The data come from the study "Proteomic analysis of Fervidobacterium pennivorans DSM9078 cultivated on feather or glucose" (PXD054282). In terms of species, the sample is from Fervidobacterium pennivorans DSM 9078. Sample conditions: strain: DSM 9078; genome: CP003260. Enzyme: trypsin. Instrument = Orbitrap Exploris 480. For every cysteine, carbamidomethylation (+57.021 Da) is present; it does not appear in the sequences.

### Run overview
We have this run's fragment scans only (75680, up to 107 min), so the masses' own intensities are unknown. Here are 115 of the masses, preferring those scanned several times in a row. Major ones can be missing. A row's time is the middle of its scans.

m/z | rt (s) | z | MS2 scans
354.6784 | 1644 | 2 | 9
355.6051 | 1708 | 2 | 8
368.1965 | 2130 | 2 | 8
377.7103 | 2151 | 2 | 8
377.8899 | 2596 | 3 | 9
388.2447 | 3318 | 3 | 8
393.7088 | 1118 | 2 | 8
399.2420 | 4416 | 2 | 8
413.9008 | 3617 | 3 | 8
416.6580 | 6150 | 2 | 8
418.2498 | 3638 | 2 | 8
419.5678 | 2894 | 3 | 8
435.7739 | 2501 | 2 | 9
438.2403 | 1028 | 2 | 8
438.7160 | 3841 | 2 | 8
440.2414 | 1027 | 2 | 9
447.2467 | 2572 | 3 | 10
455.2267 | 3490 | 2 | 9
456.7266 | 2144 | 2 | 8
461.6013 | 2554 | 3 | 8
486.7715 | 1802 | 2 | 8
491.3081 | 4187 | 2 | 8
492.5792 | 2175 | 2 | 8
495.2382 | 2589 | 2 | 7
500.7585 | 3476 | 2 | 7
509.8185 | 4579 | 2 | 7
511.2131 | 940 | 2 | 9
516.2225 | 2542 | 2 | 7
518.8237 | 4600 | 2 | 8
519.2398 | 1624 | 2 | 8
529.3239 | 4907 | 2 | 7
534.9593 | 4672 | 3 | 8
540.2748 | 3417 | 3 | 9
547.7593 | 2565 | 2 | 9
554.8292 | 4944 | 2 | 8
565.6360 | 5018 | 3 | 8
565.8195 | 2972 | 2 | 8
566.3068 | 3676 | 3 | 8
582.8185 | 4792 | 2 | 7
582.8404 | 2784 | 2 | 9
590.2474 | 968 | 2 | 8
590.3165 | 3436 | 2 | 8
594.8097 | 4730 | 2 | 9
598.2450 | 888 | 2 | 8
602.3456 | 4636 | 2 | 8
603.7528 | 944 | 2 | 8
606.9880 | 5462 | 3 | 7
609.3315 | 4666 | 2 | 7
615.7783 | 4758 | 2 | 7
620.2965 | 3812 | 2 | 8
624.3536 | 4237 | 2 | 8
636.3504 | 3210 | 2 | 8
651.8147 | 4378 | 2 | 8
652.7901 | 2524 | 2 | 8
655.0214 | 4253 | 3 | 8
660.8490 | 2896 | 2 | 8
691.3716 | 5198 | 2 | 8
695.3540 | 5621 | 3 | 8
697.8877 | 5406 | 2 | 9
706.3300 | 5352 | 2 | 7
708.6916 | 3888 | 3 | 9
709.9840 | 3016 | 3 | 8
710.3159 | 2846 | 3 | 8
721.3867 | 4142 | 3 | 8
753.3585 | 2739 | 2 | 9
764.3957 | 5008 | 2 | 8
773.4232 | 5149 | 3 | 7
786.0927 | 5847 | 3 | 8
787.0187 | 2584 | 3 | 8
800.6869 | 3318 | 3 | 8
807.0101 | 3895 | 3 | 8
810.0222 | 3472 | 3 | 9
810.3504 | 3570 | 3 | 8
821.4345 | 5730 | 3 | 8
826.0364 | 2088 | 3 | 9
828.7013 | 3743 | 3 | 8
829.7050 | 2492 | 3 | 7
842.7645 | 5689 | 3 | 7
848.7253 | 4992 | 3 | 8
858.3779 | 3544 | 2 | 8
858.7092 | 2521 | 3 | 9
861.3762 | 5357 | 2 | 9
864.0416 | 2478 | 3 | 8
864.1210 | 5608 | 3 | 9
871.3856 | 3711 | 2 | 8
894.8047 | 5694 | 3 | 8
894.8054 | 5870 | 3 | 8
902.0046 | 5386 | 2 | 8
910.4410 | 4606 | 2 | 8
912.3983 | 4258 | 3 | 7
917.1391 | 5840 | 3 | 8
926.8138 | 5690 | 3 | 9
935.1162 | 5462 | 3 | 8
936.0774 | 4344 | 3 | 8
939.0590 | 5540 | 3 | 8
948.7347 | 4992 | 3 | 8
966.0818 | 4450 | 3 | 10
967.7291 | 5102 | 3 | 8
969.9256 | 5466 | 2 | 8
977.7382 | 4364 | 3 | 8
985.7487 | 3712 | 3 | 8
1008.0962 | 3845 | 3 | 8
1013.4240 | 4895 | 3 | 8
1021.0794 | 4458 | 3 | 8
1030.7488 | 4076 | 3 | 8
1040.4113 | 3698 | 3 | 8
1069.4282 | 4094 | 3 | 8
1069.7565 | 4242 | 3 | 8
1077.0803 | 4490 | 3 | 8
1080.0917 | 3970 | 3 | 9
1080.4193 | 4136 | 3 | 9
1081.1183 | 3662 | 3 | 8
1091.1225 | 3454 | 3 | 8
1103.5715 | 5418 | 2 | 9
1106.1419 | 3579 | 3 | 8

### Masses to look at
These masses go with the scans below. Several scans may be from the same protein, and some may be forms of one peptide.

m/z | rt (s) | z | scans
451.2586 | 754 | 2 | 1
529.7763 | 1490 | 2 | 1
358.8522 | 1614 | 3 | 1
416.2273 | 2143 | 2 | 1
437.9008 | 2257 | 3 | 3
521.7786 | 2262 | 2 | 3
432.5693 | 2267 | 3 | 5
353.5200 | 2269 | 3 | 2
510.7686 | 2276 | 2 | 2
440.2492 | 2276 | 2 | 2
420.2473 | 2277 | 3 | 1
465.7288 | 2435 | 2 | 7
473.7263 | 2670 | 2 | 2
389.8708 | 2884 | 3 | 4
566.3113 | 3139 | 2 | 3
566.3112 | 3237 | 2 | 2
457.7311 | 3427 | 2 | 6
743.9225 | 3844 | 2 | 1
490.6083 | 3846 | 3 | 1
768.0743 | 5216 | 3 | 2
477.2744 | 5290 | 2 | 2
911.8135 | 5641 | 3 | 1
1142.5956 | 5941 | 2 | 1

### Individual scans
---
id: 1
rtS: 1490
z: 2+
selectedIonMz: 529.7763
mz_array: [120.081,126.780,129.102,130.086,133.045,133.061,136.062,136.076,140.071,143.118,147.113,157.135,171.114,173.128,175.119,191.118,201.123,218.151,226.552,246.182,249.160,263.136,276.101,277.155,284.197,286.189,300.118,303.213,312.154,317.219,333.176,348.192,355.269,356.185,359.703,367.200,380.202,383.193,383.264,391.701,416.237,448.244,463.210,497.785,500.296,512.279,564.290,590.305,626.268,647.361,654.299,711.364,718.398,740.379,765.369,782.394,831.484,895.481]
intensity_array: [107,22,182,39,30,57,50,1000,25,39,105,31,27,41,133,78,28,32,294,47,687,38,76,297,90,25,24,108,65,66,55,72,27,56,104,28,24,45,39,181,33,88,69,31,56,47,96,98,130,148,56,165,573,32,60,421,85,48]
Likeliest peptide: YLAFNM(ox)RK
Reliability: 0.99
Identified fragments: 120.081 [immonium F], 129.102 [y1-H2O+], 130.086 [y1-NH3+], 136.076 [immonium Y], 147.113 [y1+], 249.160 [a2+], 277.155 [b2+], 286.189 [y2-NH3+], 303.213 [y2+], 348.192 [b3+], 356.185 [y5++], 359.703 [y6-CH4SO++], 383.193 [y6-NH3++], 391.701 [y6++], 448.244 [y7++], 500.296 [y4-CH4SO+], 564.290 [y4+], 647.361 [y5-CH4SO+], 711.364 [y5+], 718.398 [y6-CH4SO+], 765.369 [y6-NH3+], 782.394 [y6+], 831.484 [y7-CH4SO+], 895.481 [y7+]

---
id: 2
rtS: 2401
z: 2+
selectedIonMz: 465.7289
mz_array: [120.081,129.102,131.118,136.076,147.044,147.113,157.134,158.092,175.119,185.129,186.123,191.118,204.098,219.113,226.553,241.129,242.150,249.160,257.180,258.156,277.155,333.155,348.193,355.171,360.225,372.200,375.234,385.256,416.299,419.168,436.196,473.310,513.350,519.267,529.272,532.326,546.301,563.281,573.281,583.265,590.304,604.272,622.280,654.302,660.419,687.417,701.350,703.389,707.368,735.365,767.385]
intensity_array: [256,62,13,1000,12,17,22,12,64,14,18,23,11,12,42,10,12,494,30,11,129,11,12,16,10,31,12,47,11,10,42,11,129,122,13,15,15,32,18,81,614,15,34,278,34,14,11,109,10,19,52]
Relative to scan 1, the neutral mass is about 128.09 Da lighter. Recurring here: scan 1's b2+ and b3+. Moved by the same mass: scan 1's y2+ to 175.119 (y1+ here), y4+ to 436.196 (y3+ here), y5+ to 583.265 (y4+ here), y6+ to 654.302 (y5+ here), y7+ to 767.385 (y6+ here).
Likeliest peptide: YLAFNM(ox)R
Reliability: 0.99
Identified fragments: 120.081 [immonium F], 136.076 [immonium Y], 157.134 [int. LA-CO], 158.092 [y1-NH3+], 175.119 [y1+], 185.129 [int. LA], 191.118 [int. AF-CO], 219.113 [int. AF], 249.160 [a2+], 258.156 [y2-CH4SO+], 277.155 [b2+], 333.155 [int. AFN], 348.193 [b3+], 372.200 [y3-CH4SO+], 419.168 [y3-NH3+], 436.196 [y3+], 519.267 [y4-CH4SO+], 583.265 [y4+], 590.304 [y5-CH4SO+], 654.302 [y5+], 703.389 [y6-CH4SO+], 767.385 [y6+]
Likely interfering peptide: DGGKTYIFPIRK, charge 3, m/z 465.60; its peaks: 147.113 [y1+], 416.299 [y3+], 513.350 [y4+], 622.280 [b6+], 660.419 [y5+], 735.365 [b7+]

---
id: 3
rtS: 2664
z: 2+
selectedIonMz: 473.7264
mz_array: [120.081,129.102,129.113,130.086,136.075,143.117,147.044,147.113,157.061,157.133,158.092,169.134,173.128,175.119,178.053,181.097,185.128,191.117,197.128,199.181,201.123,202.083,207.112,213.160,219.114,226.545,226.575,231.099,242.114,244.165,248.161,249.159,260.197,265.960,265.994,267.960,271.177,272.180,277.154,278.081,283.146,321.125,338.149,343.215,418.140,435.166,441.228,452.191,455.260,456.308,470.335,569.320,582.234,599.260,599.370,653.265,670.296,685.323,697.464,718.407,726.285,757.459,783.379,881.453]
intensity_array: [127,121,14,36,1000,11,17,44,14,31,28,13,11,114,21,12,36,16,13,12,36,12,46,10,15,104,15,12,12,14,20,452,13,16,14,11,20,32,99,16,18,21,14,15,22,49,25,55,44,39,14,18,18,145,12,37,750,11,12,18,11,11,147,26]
Compared with scan 2, the neutral mass is about 16.00 Da heavier. Shared peaks include that scan's b2+ and y1+. Moved by the same mass: scan 2's y3+ to 452.191, y4+ to 599.260, y5+ to 670.296, y6+ to 783.379.
Likeliest peptide: YLAFNM(diox)R
Reliability: 0.90
Identified fragments: 120.081 [immonium F], 129.113 [immonium R], 136.075 [immonium Y], 157.133 [int. LA-CO], 158.092 [y1-NH3+], 175.119 [y1+], 185.128 [int. LA], 191.117 [int. AF-CO], 219.114 [int. AF], 249.159 [a2+], 277.154 [b2+], 278.081 [int. NM(diox)], 321.125 [y2-NH3+], 338.149 [y2+], 435.166 [y3-NH3+], 452.191 [y3+], 582.234 [y4-NH3+], 599.260 [y4+], 653.265 [y5-NH3+], 670.296 [y5+], 783.379 [y6+]

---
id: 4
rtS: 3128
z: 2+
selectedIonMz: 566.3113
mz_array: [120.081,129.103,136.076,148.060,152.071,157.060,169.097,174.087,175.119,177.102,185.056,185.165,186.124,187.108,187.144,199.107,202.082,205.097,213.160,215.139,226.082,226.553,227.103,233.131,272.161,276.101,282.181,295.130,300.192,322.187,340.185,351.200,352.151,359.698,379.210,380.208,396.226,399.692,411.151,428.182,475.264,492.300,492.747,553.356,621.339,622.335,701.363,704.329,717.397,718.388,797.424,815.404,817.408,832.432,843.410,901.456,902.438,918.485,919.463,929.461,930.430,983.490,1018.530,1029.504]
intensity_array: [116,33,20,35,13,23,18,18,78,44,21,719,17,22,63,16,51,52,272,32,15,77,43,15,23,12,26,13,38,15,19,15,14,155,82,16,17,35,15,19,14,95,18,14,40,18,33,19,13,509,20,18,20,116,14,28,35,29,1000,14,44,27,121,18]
Likeliest peptide: IVSNPQ(deam)LGFR
Reliability: 0.99
Identified fragments: 120.081 [immonium F], 169.097 [int. VS-H2O], 174.087 [int. SN-CO], 175.119 [y1+], 177.102 [int. GF-CO], 185.165 [a2+], 187.108 [int. VS], 199.107 [int. PQ(deam)-CO], 202.082 [int. SN], 205.097 [int. GF], 213.160 [b2+], 227.103 [int. PQ(deam)], 282.181 [b3-H2O+], 300.192 [b3+], 322.187 [y2+], 340.185 [int. PQ(deam)L], 359.698 [y6++], 379.210 [y3+], 396.226 [b4-H2O+], 475.264 [y4-NH3+], 621.339 [y5+], 701.363 [y6-NH3+], 718.388 [y6+], 815.404 [y7-NH3+], 832.432 [y7+], 901.456 [y8-H2O+], 902.438 [y8-NH3+], 919.463 [y8+], 1018.530 [y9+]

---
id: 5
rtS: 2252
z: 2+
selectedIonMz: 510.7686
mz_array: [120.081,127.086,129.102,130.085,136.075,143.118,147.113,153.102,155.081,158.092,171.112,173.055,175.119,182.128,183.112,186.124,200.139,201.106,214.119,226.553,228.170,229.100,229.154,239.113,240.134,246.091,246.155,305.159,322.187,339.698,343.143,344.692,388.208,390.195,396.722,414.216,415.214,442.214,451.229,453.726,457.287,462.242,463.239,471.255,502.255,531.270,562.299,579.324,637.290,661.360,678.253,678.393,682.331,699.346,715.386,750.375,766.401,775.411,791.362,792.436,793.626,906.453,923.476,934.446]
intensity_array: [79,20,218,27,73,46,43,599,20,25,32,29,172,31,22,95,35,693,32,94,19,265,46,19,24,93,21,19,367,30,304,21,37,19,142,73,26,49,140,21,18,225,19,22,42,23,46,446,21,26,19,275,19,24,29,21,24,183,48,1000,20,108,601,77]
Likeliest peptide: PMNVKEFR
Reliability: 0.99
Identified fragments: 120.081 [immonium F], 158.092 [y1-NH3+], 175.119 [y1+], 186.124 [int. NV-CO], 201.106 [a2+], 214.119 [int. NV], 228.170 [int. VK], 229.100 [b2+], 246.091 [int. MN], 305.159 [y2-NH3+], 322.187 [y2+], 339.698 [y5++], 343.143 [b3+], 388.208 [y6-NH3++], 396.722 [y6++], 414.216 [a4+], 442.214 [b4+], 451.229 [y3+], 453.726 [y7-NH3++], 462.242 [y7++], 471.255 [int. NVKE], 502.255 [p-NH3++], 562.299 [y4-NH3+], 579.324 [y4+], 661.360 [y5-NH3+], 678.393 [y5+], 699.346 [b6+], 775.411 [y6-NH3+], 792.436 [y6+], 906.453 [y7-NH3+], 923.476 [y7+]

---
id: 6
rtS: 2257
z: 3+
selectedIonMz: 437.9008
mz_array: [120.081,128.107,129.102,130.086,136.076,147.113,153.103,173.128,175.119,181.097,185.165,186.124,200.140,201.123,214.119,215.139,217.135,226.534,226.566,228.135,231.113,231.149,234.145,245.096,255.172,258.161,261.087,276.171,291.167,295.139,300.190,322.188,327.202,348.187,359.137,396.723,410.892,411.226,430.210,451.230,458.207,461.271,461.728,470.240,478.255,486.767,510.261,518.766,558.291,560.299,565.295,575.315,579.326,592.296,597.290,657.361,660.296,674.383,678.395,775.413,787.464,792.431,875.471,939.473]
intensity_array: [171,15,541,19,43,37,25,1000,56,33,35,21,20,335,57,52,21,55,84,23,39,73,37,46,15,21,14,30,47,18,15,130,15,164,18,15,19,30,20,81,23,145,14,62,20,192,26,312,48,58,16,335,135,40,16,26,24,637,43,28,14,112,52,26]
Against scan 5, the neutral mass is about 291.16 Da heavier. Shared peaks include scan 5's y1+, y2+, y3+, y4+, y5+, y6+ and y6++.
Likeliest peptide: KFPM(ox)NVKEFR
Reliability: 0.99
Identified fragments: 120.081 [immonium F], 175.119 [y1+], 258.161 [b2-H2O+], 276.171 [b2+], 322.188 [y2+], 359.137 [int. PM(ox)N], 396.723 [y6++], 451.230 [y3+], 458.207 [int. PM(ox)NV], 461.728 [y7-NH3++], 470.240 [y7++], 486.767 [y8-CH4SO++], 518.766 [y8++], 560.299 [y9-CH4SO++], 579.326 [y4+], 592.296 [y9++], 678.395 [y5+], 775.413 [y6-NH3+], 792.431 [y6+], 875.471 [y7-CH4SO+], 939.473 [y7+]

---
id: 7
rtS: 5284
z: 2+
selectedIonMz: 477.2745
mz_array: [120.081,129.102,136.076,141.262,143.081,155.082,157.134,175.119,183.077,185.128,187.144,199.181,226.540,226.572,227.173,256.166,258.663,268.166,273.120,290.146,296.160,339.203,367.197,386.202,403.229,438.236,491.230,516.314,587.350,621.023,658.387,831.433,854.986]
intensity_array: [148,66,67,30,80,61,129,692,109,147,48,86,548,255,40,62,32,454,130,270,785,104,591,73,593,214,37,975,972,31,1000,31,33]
Likeliest peptide: (pyro)-QAIAALIDR
Reliability: 0.50
Alternatives: (pyro)-QALAALIDR 0.50
Identified fragments under the best match: 143.081 [int. AA], 155.082 [a2+], 157.134 [int. AI-CO], 175.119 [y1+], 183.077 [b2+], 185.128 [int. AI], 199.181 [int. LI-CO], 227.173 [int. LI], 256.166 [int. AIA], 258.663 [y4++], 268.166 [a3+], 273.120 [y2-NH3+], 290.146 [y2+], 296.160 [b3+], 339.203 [a4+], 367.197 [b4+], 386.202 [y3-NH3+], 403.229 [y3+], 438.236 [b5+], 516.314 [y4+], 587.350 [y5+], 658.387 [y6+]

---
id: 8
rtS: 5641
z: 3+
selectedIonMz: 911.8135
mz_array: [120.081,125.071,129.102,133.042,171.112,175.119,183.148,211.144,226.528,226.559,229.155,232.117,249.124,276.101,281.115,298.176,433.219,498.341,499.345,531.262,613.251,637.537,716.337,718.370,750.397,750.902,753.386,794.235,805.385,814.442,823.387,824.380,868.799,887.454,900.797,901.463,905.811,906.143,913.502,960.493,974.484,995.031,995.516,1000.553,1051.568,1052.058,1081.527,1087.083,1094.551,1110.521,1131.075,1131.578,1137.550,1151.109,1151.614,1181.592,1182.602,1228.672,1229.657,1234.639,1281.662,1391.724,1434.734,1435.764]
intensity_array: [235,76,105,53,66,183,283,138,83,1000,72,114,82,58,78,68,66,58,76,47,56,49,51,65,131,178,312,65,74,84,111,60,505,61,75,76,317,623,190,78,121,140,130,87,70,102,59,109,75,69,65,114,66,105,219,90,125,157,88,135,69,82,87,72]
Likeliest peptide: EFRQAIAALIDRDFICNQVLQGR
Reliability: 0.50
Alternatives: EFRQALAALIDRDFICNQVLQGR 0.50
Identified fragments under the best match: 120.081 [immonium F], 133.042 [immonium C(cam)], 175.119 [y1+], 249.124 [a2+], 433.219 [b3+], 750.397 [b13++], 750.902 [b13++ isotope], 753.386 [y12++], 814.442 [y7+], 868.799 [y22+++], 905.811 [p-H2O+++], 906.143 [p-NH3+++], 960.493 [b16++], 974.484 [y8+], 995.031 [y17++], 1000.553 [b9+], 1051.568 [y18++], 1081.527 [b18++], 1087.083 [y19++], 1131.075 [b19++], 1131.578 [b19++ isotope], 1151.109 [y20++], 1151.614 [y20++ isotope], 1228.672 [b11+], 1234.639 [y10+]

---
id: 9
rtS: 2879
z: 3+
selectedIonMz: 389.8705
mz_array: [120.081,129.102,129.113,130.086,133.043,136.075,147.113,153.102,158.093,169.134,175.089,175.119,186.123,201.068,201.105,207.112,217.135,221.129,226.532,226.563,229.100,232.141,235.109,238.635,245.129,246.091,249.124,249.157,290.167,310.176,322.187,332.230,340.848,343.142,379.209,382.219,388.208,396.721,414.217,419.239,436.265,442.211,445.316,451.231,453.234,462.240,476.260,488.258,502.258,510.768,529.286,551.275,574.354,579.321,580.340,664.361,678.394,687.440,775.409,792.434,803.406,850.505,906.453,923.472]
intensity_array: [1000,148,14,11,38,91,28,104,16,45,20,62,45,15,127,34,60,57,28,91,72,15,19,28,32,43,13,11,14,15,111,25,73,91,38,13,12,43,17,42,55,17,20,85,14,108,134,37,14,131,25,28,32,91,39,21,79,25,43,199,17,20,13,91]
Relative to scan 5, the neutral mass is about 147.07 Da heavier. Shared peaks include scan 5's y2+, y3+, y4+, y5+, y6+, y6++, y7+ and y7++.
Likeliest peptide: FPMNVKEFR
Reliability: 0.99
Identified fragments: 120.081 [immonium F], 129.113 [immonium R], 158.093 [y1-NH3+], 175.119 [y1+], 201.105 [int. PM-CO], 217.135 [a2+], 229.100 [int. PM], 245.129 [b2+], 246.091 [int. MN], 290.167 [y4++], 322.187 [y2+], 340.848 [y8+++], 343.142 [int. PMN], 388.208 [y6-NH3++], 396.721 [y6++], 442.211 [int. PMNV], 451.231 [y3+], 453.234 [y7-H2O++], 462.240 [y7++], 502.258 [y8-NH3++], 510.768 [y8++], 579.321 [y4+], 678.394 [y5+], 775.409 [y6-NH3+], 792.434 [y6+], 906.453 [y7-NH3+], 923.472 [y7+]
Likely interfering peptide: IMAYIEIGKK, charge 3, m/z 389.23; its peaks: 147.113 [y1+], 332.230 [y3+], 445.316 [y4+], 574.354 [y5+], 687.440 [y6+], 850.505 [y7+]

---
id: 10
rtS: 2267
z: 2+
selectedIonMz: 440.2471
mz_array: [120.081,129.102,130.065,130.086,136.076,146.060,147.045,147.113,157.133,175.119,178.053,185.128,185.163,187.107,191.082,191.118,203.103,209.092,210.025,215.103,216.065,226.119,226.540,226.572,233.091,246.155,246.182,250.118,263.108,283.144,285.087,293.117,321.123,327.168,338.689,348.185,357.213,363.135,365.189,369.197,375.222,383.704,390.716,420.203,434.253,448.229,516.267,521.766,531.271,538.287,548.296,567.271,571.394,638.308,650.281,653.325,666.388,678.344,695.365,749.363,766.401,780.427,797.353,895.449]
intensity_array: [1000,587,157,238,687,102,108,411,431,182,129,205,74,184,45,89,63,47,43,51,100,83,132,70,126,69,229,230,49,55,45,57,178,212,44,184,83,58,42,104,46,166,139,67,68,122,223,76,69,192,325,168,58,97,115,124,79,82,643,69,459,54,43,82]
Likeliest peptide: LAFNMRK
Reliability: 0.99
Identified fragments: 120.081 [immonium F], 129.102 [y1-H2O+], 130.086 [y1-NH3+], 147.113 [y1+], 157.133 [a2+], 185.128 [b2+], 348.185 [y5++], 383.704 [y6++], 434.253 [y3+], 531.271 [y4-NH3+], 548.296 [y4+], 678.344 [y5-NH3+], 695.365 [y5+], 766.401 [y6+]

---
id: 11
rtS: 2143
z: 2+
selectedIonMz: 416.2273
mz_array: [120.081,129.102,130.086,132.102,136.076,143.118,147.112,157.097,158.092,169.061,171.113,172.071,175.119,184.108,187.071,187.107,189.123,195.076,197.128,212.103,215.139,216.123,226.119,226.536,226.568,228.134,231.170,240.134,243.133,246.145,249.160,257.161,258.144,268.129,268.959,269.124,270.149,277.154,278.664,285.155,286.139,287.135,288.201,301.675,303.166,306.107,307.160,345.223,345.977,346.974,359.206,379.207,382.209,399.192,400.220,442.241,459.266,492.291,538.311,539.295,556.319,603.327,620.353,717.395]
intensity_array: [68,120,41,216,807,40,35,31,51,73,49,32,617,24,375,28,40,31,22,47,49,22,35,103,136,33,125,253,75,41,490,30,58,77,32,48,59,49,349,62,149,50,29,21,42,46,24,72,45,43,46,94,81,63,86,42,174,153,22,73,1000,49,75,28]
Likeliest peptide: NPQLGFR
Reliability: 0.95
Identified fragments: 120.081 [immonium F], 158.092 [y1-NH3+], 175.119 [y1+], 184.108 [a2+], 195.076 [b2-NH3+], 212.103 [b2+], 359.206 [y6++], 379.207 [y3+], 492.291 [y4+], 603.327 [y5-NH3+], 620.353 [y5+], 717.395 [y6+]

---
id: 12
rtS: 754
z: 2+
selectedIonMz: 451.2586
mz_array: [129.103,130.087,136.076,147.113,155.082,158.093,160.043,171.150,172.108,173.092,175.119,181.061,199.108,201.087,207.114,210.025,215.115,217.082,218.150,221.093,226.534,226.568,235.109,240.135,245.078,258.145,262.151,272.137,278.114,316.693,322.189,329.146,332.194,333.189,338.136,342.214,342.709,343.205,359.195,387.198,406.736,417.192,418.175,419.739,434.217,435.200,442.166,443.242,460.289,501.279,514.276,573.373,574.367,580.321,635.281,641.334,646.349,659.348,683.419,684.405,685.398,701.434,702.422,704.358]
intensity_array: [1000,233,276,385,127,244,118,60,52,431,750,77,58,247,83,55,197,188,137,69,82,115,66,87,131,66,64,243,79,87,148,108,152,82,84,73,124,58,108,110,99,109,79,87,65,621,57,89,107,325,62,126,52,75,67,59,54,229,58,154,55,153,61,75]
Likeliest peptide: AEQLKGQK
Reliability: 0.99
Identified fragments: 129.103 [y1-H2O+], 130.087 [y1-NH3+], 147.113 [y1+], 173.092 [a2+], 201.087 [b2+], 258.145 [y2-NH3+], 329.146 [b3+], 332.194 [y3+], 342.709 [y6-NH3++], 406.736 [y7-H2O++], 460.289 [y4+], 573.373 [y5+], 684.405 [y6-NH3+], 701.434 [y6+]

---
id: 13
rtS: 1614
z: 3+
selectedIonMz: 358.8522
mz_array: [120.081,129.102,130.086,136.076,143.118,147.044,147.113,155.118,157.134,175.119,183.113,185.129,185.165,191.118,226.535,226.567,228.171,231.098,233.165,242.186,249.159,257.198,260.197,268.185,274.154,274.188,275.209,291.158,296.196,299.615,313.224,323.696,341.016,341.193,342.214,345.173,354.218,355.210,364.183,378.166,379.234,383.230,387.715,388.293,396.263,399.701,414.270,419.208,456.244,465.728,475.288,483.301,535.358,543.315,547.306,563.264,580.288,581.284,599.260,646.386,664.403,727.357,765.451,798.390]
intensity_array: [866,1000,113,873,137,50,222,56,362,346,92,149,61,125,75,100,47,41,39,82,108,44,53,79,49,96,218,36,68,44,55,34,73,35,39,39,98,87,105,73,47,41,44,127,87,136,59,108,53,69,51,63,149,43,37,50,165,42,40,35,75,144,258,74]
Relative to scan 3, the neutral mass is about 128.10 Da heavier. Shifted by that mass: that scan's y3+ to 580.288 (y4+ here), y4+ to 727.357 (y5+ here), y5+ to 798.390 (y6+ here).
Likeliest peptide: YLAFNM(diox)RK
Reliability: 0.85
Identified fragments: 120.081 [immonium F], 129.102 [y1-H2O+], 130.086 [y1-NH3+], 136.076 [immonium Y], 147.113 [y1+], 249.159 [a2+], 364.183 [y5++], 399.701 [y6++], 456.244 [y7++], 563.264 [y4-NH3+], 580.288 [y4+], 727.357 [y5+], 798.390 [y6+]

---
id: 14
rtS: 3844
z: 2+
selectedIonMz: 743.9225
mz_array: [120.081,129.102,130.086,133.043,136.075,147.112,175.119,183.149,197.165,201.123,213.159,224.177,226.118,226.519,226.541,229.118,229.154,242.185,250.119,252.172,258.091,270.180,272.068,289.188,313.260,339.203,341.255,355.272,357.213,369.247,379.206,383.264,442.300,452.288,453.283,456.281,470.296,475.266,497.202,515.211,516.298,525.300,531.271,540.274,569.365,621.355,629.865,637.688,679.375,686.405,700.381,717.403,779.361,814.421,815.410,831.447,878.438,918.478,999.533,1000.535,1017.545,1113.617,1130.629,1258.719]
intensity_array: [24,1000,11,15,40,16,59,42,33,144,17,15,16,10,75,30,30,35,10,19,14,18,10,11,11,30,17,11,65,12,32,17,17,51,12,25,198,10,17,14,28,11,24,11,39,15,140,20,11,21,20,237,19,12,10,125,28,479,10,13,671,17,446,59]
Relative to scan 11, this peptide measures about 655.39 Da heavier. Shared peaks include that scan's y1+, y3+ and y6+.
Likeliest peptide: DIKIVSNPQLGFR
Reliability: 0.99
Identified fragments: 120.081 [immonium F], 175.119 [y1+], 201.123 [a2+], 213.159 [int. IV], 226.118 [int. PQ], 229.118 [b2+], 242.185 [int. IK], 339.203 [b3-H2O+], 341.255 [int. KIV], 355.272 [int. IKI], 357.213 [b3+], 379.206 [y3+], 442.300 [a4+], 452.288 [b4-H2O+], 470.296 [b4+], 475.266 [y4-NH3+], 569.365 [b5+], 621.355 [y11-NH3++], 629.865 [y11++], 686.405 [y12++], 700.381 [y6-NH3+], 717.403 [y6+], 814.421 [y7-NH3+], 831.447 [y7+], 918.478 [y8+], 999.533 [y9-H2O+], 1000.535 [y9-H2O+ isotope], 1017.545 [y9+], 1130.629 [y10+], 1258.719 [y11+]

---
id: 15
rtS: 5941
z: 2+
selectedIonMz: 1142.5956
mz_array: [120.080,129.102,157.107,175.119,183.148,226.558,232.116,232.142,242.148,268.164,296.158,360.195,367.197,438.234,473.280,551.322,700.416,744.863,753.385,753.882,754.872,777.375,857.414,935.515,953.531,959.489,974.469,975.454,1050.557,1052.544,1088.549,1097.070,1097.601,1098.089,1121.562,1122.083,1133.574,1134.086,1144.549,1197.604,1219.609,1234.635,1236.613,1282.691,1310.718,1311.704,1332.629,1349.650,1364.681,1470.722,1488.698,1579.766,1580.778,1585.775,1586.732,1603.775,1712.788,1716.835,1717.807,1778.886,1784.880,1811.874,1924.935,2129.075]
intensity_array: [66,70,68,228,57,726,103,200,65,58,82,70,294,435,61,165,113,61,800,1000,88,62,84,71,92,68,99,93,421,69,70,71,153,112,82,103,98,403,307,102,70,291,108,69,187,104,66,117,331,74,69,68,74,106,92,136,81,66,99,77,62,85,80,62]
Likeliest peptide: (pyro)-QAIAALIDRDFICNQVLQGR
Reliability: 0.50
Alternatives: (pyro)-QALAALIDRDFICNQVLQGR 0.50
Identified fragments under the best match: 120.080 [immonium F], 157.107 [y1-H2O+], 175.119 [y1+], 232.142 [y2+], 242.148 [int. LQ], 268.164 [a3+], 296.158 [b3+], 360.195 [y3+], 367.197 [b4+], 438.234 [b5+], 473.280 [y4+], 551.322 [b6+], 700.416 [y6+], 744.863 [y12-NH3++], 753.385 [y12++], 753.882 [y12++ isotope], 935.515 [b9+], 959.489 [y16++], 974.469 [y8+], 1050.557 [b10+], 1133.574 [p-H2O++], 1134.086 [p-NH3++], 1197.604 [b11+], 1234.635 [y10+], 1310.718 [b12+], 1332.629 [y11-NH3+], 1349.650 [y11+], 1470.722 [b13+], 1603.775 [y13-NH3+], 1716.835 [y14-NH3+]

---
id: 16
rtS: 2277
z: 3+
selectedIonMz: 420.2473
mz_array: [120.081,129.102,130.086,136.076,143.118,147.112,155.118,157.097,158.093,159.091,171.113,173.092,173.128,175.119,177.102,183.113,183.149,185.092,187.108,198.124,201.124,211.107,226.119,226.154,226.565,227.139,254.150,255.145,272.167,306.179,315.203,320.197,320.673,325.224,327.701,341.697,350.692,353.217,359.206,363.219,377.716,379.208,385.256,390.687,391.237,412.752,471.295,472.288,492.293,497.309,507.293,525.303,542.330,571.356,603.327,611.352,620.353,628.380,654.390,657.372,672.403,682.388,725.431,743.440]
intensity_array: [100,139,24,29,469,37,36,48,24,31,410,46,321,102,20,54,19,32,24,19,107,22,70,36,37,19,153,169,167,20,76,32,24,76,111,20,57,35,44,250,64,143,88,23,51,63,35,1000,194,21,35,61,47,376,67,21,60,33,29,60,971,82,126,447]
Against scan 11, this peptide measures about 427.28 Da heavier. Recurring here: scan 11's y1+, y3+, y4+, y5+ and y6++.
Likeliest peptide: KIVSNPQLGFR
Reliability: 0.85
Identified fragments: 120.081 [immonium F], 158.093 [y1-NH3+], 175.119 [y1+], 320.197 [b6++], 350.692 [y6-NH3++], 359.206 [y6++], 379.208 [y3+], 492.293 [y4+], 525.303 [b5-NH3+], 542.330 [b5+], 603.327 [y5-NH3+], 620.353 [y5+]

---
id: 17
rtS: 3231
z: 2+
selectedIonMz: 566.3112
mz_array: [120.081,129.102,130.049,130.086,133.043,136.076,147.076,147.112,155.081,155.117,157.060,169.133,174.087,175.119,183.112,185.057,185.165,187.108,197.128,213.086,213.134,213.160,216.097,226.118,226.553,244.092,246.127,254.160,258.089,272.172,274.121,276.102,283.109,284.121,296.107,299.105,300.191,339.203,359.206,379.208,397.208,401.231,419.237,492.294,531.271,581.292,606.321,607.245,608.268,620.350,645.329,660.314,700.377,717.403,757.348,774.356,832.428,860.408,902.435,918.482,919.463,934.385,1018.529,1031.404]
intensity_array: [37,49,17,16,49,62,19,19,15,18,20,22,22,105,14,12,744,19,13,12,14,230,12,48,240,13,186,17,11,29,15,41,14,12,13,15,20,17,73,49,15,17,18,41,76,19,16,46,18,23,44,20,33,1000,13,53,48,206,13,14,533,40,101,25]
Same precursor as scan 4, but 2 min later. A modification may sit on another residue here, which would move the fragments between the two sites. The peaks in common include that scan's b2+, b3+, y1+, y3+, y7+, y8+ and y9+.
Likeliest peptide: IVSN(deam)PQLGFR
Reliability: 0.99
Identified fragments: 120.081 [immonium F], 175.119 [y1+], 185.165 [a2+], 187.108 [int. VS], 213.086 [int. N(deam)P], 213.160 [b2+], 226.118 [int. PQ], 300.191 [b3+], 339.203 [int. PQL], 359.206 [y6++], 379.208 [y3+], 397.208 [b4-H2O+], 492.294 [y4+], 620.350 [y5+], 700.377 [y6-NH3+], 717.403 [y6+], 832.428 [y7+], 902.435 [y8-NH3+], 919.463 [y8+], 1018.529 [y9+]

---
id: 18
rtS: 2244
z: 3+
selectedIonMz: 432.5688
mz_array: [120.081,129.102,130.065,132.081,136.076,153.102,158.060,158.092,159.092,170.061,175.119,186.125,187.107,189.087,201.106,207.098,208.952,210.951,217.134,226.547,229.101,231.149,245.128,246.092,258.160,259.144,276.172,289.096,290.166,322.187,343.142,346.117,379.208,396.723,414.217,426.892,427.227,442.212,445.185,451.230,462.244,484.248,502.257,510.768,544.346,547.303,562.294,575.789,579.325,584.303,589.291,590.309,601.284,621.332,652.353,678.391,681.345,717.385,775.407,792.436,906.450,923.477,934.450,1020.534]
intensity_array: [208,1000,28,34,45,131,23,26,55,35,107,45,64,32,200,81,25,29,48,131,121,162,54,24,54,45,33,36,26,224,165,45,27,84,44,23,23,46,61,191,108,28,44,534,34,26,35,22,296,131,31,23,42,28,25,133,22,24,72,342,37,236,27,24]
Against scan 6, the neutral mass is about 16.00 Da lighter. Shared peaks include scan 6's b2+, y1+, y2+, y3+, y4+, y5+, y6+ and y6++. Moved by the same mass, divided by the ion's charge: that scan's y7+ to 923.477, y7++ to 462.244, y8++ to 510.768, y9++ to 584.303.
Likeliest peptide: KFPMNVKEFR
Reliability: 0.99
Identified fragments: 120.081 [immonium F], 158.092 [y1-NH3+], 175.119 [y1+], 201.106 [int. PM-CO], 217.134 [int. FP-CO], 229.101 [int. PM], 245.128 [int. FP], 246.092 [int. MN], 258.160 [b2-H2O+], 259.144 [b2-NH3+], 276.172 [b2+], 290.166 [y4++], 322.187 [y2+], 343.142 [int. PMN], 396.723 [y6++], 426.892 [p-NH3+++], 427.227 [p-NH3+++ isotope], 442.212 [int. PMNV], 451.230 [y3+], 462.244 [y7++], 502.257 [y8-NH3++], 510.768 [y8++], 562.294 [y4-NH3+], 575.789 [y9-NH3++], 579.325 [y4+], 584.303 [y9++], 601.284 [b5-NH3+], 678.391 [y5+], 775.407 [y6-NH3+], 792.436 [y6+], 906.450 [y7-NH3+], 923.477 [y7+], 1020.534 [y8+]

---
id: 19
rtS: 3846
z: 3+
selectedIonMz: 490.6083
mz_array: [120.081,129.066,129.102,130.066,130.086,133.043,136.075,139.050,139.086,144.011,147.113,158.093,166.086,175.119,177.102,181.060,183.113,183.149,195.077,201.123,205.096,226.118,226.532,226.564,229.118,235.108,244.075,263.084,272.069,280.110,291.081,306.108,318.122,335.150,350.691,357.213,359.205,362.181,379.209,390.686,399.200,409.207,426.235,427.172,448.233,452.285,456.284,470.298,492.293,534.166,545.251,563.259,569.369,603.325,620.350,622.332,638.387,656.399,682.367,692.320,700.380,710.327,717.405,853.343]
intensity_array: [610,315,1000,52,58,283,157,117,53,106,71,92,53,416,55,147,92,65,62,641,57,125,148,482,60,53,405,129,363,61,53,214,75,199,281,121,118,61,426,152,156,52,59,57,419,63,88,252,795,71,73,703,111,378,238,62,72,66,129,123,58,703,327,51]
Likeliest peptide: unknown

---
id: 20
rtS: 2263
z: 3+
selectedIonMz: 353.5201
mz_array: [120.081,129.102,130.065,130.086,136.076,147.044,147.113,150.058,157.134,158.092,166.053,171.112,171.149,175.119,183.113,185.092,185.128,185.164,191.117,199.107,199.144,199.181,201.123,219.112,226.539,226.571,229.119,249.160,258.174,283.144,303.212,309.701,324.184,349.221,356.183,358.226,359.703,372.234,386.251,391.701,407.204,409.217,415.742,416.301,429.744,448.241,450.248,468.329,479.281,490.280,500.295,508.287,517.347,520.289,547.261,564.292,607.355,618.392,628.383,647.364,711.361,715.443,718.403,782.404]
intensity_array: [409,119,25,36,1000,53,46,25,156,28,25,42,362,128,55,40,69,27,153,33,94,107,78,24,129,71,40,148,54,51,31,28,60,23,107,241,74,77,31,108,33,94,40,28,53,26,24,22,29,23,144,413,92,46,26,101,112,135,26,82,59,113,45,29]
The same neutral mass as scan 1, at another charge, but 13 min later. The peaks in common include scan 1's y1+, y2+, y4+, y5+, y5++, y6+, y6++ and y7++.
Likeliest peptide: YLAFNM(ox)RK
Reliability: 0.99
Identified fragments: 120.081 [immonium F], 129.102 [y1-H2O+], 130.086 [y1-NH3+], 136.076 [immonium Y], 147.113 [y1+], 249.160 [a2+], 303.212 [y2+], 324.184 [y5-CH4SO++], 356.183 [y5++], 359.703 [y6-CH4SO++], 386.251 [y3-CH4SO+], 391.701 [y6++], 448.241 [y7++], 450.248 [y3+], 500.295 [y4-CH4SO+], 547.261 [y4-NH3+], 564.292 [y4+], 647.364 [y5-CH4SO+], 711.361 [y5+], 718.403 [y6-CH4SO+], 782.404 [y6+]

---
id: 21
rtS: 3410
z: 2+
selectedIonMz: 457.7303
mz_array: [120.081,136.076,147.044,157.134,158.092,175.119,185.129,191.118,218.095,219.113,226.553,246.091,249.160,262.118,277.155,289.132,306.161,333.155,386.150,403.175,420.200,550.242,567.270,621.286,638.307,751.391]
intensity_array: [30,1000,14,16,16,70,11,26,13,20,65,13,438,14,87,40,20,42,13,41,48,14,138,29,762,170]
Relative to scan 2, this peptide measures about 16.00 Da lighter. Shared peaks include that scan's b2+ and y1+. Shifted by that mass: that scan's y3+ to 420.200, y4+ to 567.270, y5+ to 638.307, y6+ to 751.391.
Likeliest peptide: YLAFNMR
Reliability: 0.99
Identified fragments: 120.081 [immonium F], 136.076 [immonium Y], 157.134 [int. LA-CO], 158.092 [y1-NH3+], 175.119 [y1+], 185.129 [int. LA], 191.118 [int. AF-CO], 218.095 [int. NM-CO], 219.113 [int. AF], 246.091 [int. NM], 249.160 [a2+], 262.118 [int. FN], 277.155 [b2+], 289.132 [y2-NH3+], 306.161 [y2+], 333.155 [int. AFN], 403.175 [y3-NH3+], 420.200 [y3+], 550.242 [y4-NH3+], 567.270 [y4+], 621.286 [y5-NH3+], 638.307 [y5+], 751.391 [y6+]

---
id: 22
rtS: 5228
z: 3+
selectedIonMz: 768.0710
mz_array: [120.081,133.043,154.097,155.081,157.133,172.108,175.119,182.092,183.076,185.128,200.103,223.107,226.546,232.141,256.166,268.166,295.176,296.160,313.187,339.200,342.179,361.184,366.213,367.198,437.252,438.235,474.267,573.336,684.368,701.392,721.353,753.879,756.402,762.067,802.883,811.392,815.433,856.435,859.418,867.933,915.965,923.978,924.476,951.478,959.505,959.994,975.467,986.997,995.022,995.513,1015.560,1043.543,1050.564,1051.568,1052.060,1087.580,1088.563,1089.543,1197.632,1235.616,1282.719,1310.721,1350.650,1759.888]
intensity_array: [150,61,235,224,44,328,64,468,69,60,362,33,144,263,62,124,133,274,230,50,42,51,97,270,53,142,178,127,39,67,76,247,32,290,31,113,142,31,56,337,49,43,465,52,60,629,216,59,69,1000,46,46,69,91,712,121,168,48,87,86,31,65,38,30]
Likeliest peptide: QAIAALIDRDFICNQVLQ(deam)GR
Reliability: 0.50
Alternatives: QALAALIDRDFICNQVLQ(deam)GR 0.50
Identified fragments under the best match: 120.081 [immonium F], 133.043 [immonium C(cam)], 157.133 [int. AI-CO], 172.108 [a2+], 175.119 [y1+], 182.092 [b2-H2O+], 183.076 [b2-NH3+], 185.128 [int. AI], 200.103 [b2+], 232.141 [y2+], 256.166 [int. AIA], 295.176 [b3-H2O+], 296.160 [b3-NH3+], 313.187 [b3+], 342.179 [int. NQV], 361.184 [y3+], 366.213 [b4-H2O+], 367.198 [b4-NH3+], 437.252 [b5-H2O+], 438.235 [b5-NH3+], 474.267 [y4+], 573.336 [y5+], 684.368 [y6-NH3+], 701.392 [y6+], 753.879 [y12++], 762.067 [p-H2O+++], 802.883 [y13-NH3++], 811.392 [y13++], 815.433 [y7+], 856.435 [b15-H2O++], 859.418 [y14-NH3++], 867.933 [y14++], 915.965 [y15-NH3++], 924.476 [y15++], 951.478 [y16-NH3++], 959.994 [y16++], 975.467 [y8+], 986.997 [y17-NH3++], 995.513 [y17++], 1043.543 [y18-NH3++], 1050.564 [b10-NH3+], 1052.060 [y18++], 1087.580 [y19++], 1088.563 [y9+], 1197.632 [b11-NH3+], 1235.616 [y10+], 1310.721 [b12-NH3+], 1350.650 [y11+]

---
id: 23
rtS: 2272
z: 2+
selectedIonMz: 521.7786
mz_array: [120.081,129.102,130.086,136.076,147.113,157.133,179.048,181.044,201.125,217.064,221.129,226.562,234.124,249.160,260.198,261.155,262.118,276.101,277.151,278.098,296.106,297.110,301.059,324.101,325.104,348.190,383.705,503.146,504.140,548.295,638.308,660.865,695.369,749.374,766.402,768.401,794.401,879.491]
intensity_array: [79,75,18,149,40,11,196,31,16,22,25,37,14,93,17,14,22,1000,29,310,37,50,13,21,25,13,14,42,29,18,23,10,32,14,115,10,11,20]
Relative to scan 1, this peptide measures about 16.00 Da lighter. The peaks in common include that scan's b2+, b3+ and y1+. Moved by the same mass, divided by the ion's charge: that scan's y4+ to 548.295, y5+ to 695.369, y6+ to 766.402, y6++ to 383.705, y7+ to 879.491.
Likeliest peptide: YLAFNMRK
Reliability: 0.99
Identified fragments: 120.081 [immonium F], 129.102 [y1-H2O+], 130.086 [y1-NH3+], 136.076 [immonium Y], 147.113 [y1+], 249.160 [a2+], 277.151 [b2+], 348.190 [b3+], 383.705 [y6++], 548.295 [y4+], 695.369 [y5+], 749.374 [y6-NH3+], 766.402 [y6+], 879.491 [y7+]

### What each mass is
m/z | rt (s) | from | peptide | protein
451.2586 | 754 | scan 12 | AEQLKGQK | ABC-type dipeptide transport system, periplasmic component (H9UDD8)
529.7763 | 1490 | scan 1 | YLAFNM(ox)RK | ABC-type dipeptide transport system, periplasmic component (H9UDD8)
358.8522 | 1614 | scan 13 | YLAFNM(diox)RK | ABC-type dipeptide transport system, periplasmic component (H9UDD8)
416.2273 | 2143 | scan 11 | NPQLGFR | ABC-type dipeptide transport system, periplasmic component (H9UDD8)
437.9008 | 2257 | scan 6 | KFPM(ox)NVKEFR | ABC-type dipeptide transport system, periplasmic component (H9UDD8)
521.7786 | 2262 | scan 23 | YLAFNMRK | ABC-type dipeptide transport system, periplasmic component (H9UDD8)
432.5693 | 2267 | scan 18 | KFPMNVKEFR | ABC-type dipeptide transport system, periplasmic component (H9UDD8)
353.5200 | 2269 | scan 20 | YLAFNM(ox)RK | ABC-type dipeptide transport system, periplasmic component (H9UDD8)
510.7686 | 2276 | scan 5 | PMNVKEFR | ABC-type dipeptide transport system, periplasmic component (H9UDD8)
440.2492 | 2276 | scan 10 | LAFNMRK | ABC-type dipeptide transport system, periplasmic component (H9UDD8)
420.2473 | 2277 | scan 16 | KIVSNPQLGFR | ABC-type dipeptide transport system, periplasmic component (H9UDD8)
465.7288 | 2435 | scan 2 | YLAFNM(ox)R | ABC-type dipeptide transport system, periplasmic component (H9UDD8)
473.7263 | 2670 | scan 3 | YLAFNM(diox)R | ABC-type dipeptide transport system, periplasmic component (H9UDD8)
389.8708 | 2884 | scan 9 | FPMNVKEFR | ABC-type dipeptide transport system, periplasmic component (H9UDD8)
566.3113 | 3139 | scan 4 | IVSNPQ(deam)LGFR | ABC-type dipeptide transport system, periplasmic component (H9UDD8)
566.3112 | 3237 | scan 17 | IVSN(deam)PQLGFR | ABC-type dipeptide transport system, periplasmic component (H9UDD8)
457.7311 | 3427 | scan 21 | YLAFNMR | ABC-type dipeptide transport system, periplasmic component (H9UDD8)
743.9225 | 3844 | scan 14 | DIKIVSNPQLGFR | ABC-type dipeptide transport system, periplasmic component (H9UDD8)
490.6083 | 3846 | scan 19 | unassigned | -
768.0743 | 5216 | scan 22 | QAIAALIDRDFICNQVLQ(deam)GR (I or L uncertain) | ABC-type dipeptide transport system, periplasmic component (H9UDD8)
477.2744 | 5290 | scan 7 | (pyro)-QAIAALIDR (I or L uncertain) | ABC-type dipeptide transport system, periplasmic component (H9UDD8)
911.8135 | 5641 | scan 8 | EFRQAIAALIDRDFICNQVLQGR (I or L uncertain) | ABC-type dipeptide transport system, periplasmic component (H9UDD8)
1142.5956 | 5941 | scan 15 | (pyro)-QAIAALIDRDFICNQVLQGR (I or L uncertain) | ABC-type dipeptide transport system, periplasmic component (H9UDD8)

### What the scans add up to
- Scans 1, 2, 3, 4, 5, 6, 7, 8, 9, 10, 11, 12, 13, 14, 15, 16, 17, 18, 20, 21, 22 and 23: 14 peptides of ABC-type dipeptide transport system, periplasmic component (Ferpe_1462, H9UDD8). These scans cover residues 302-359 of its 604 residues.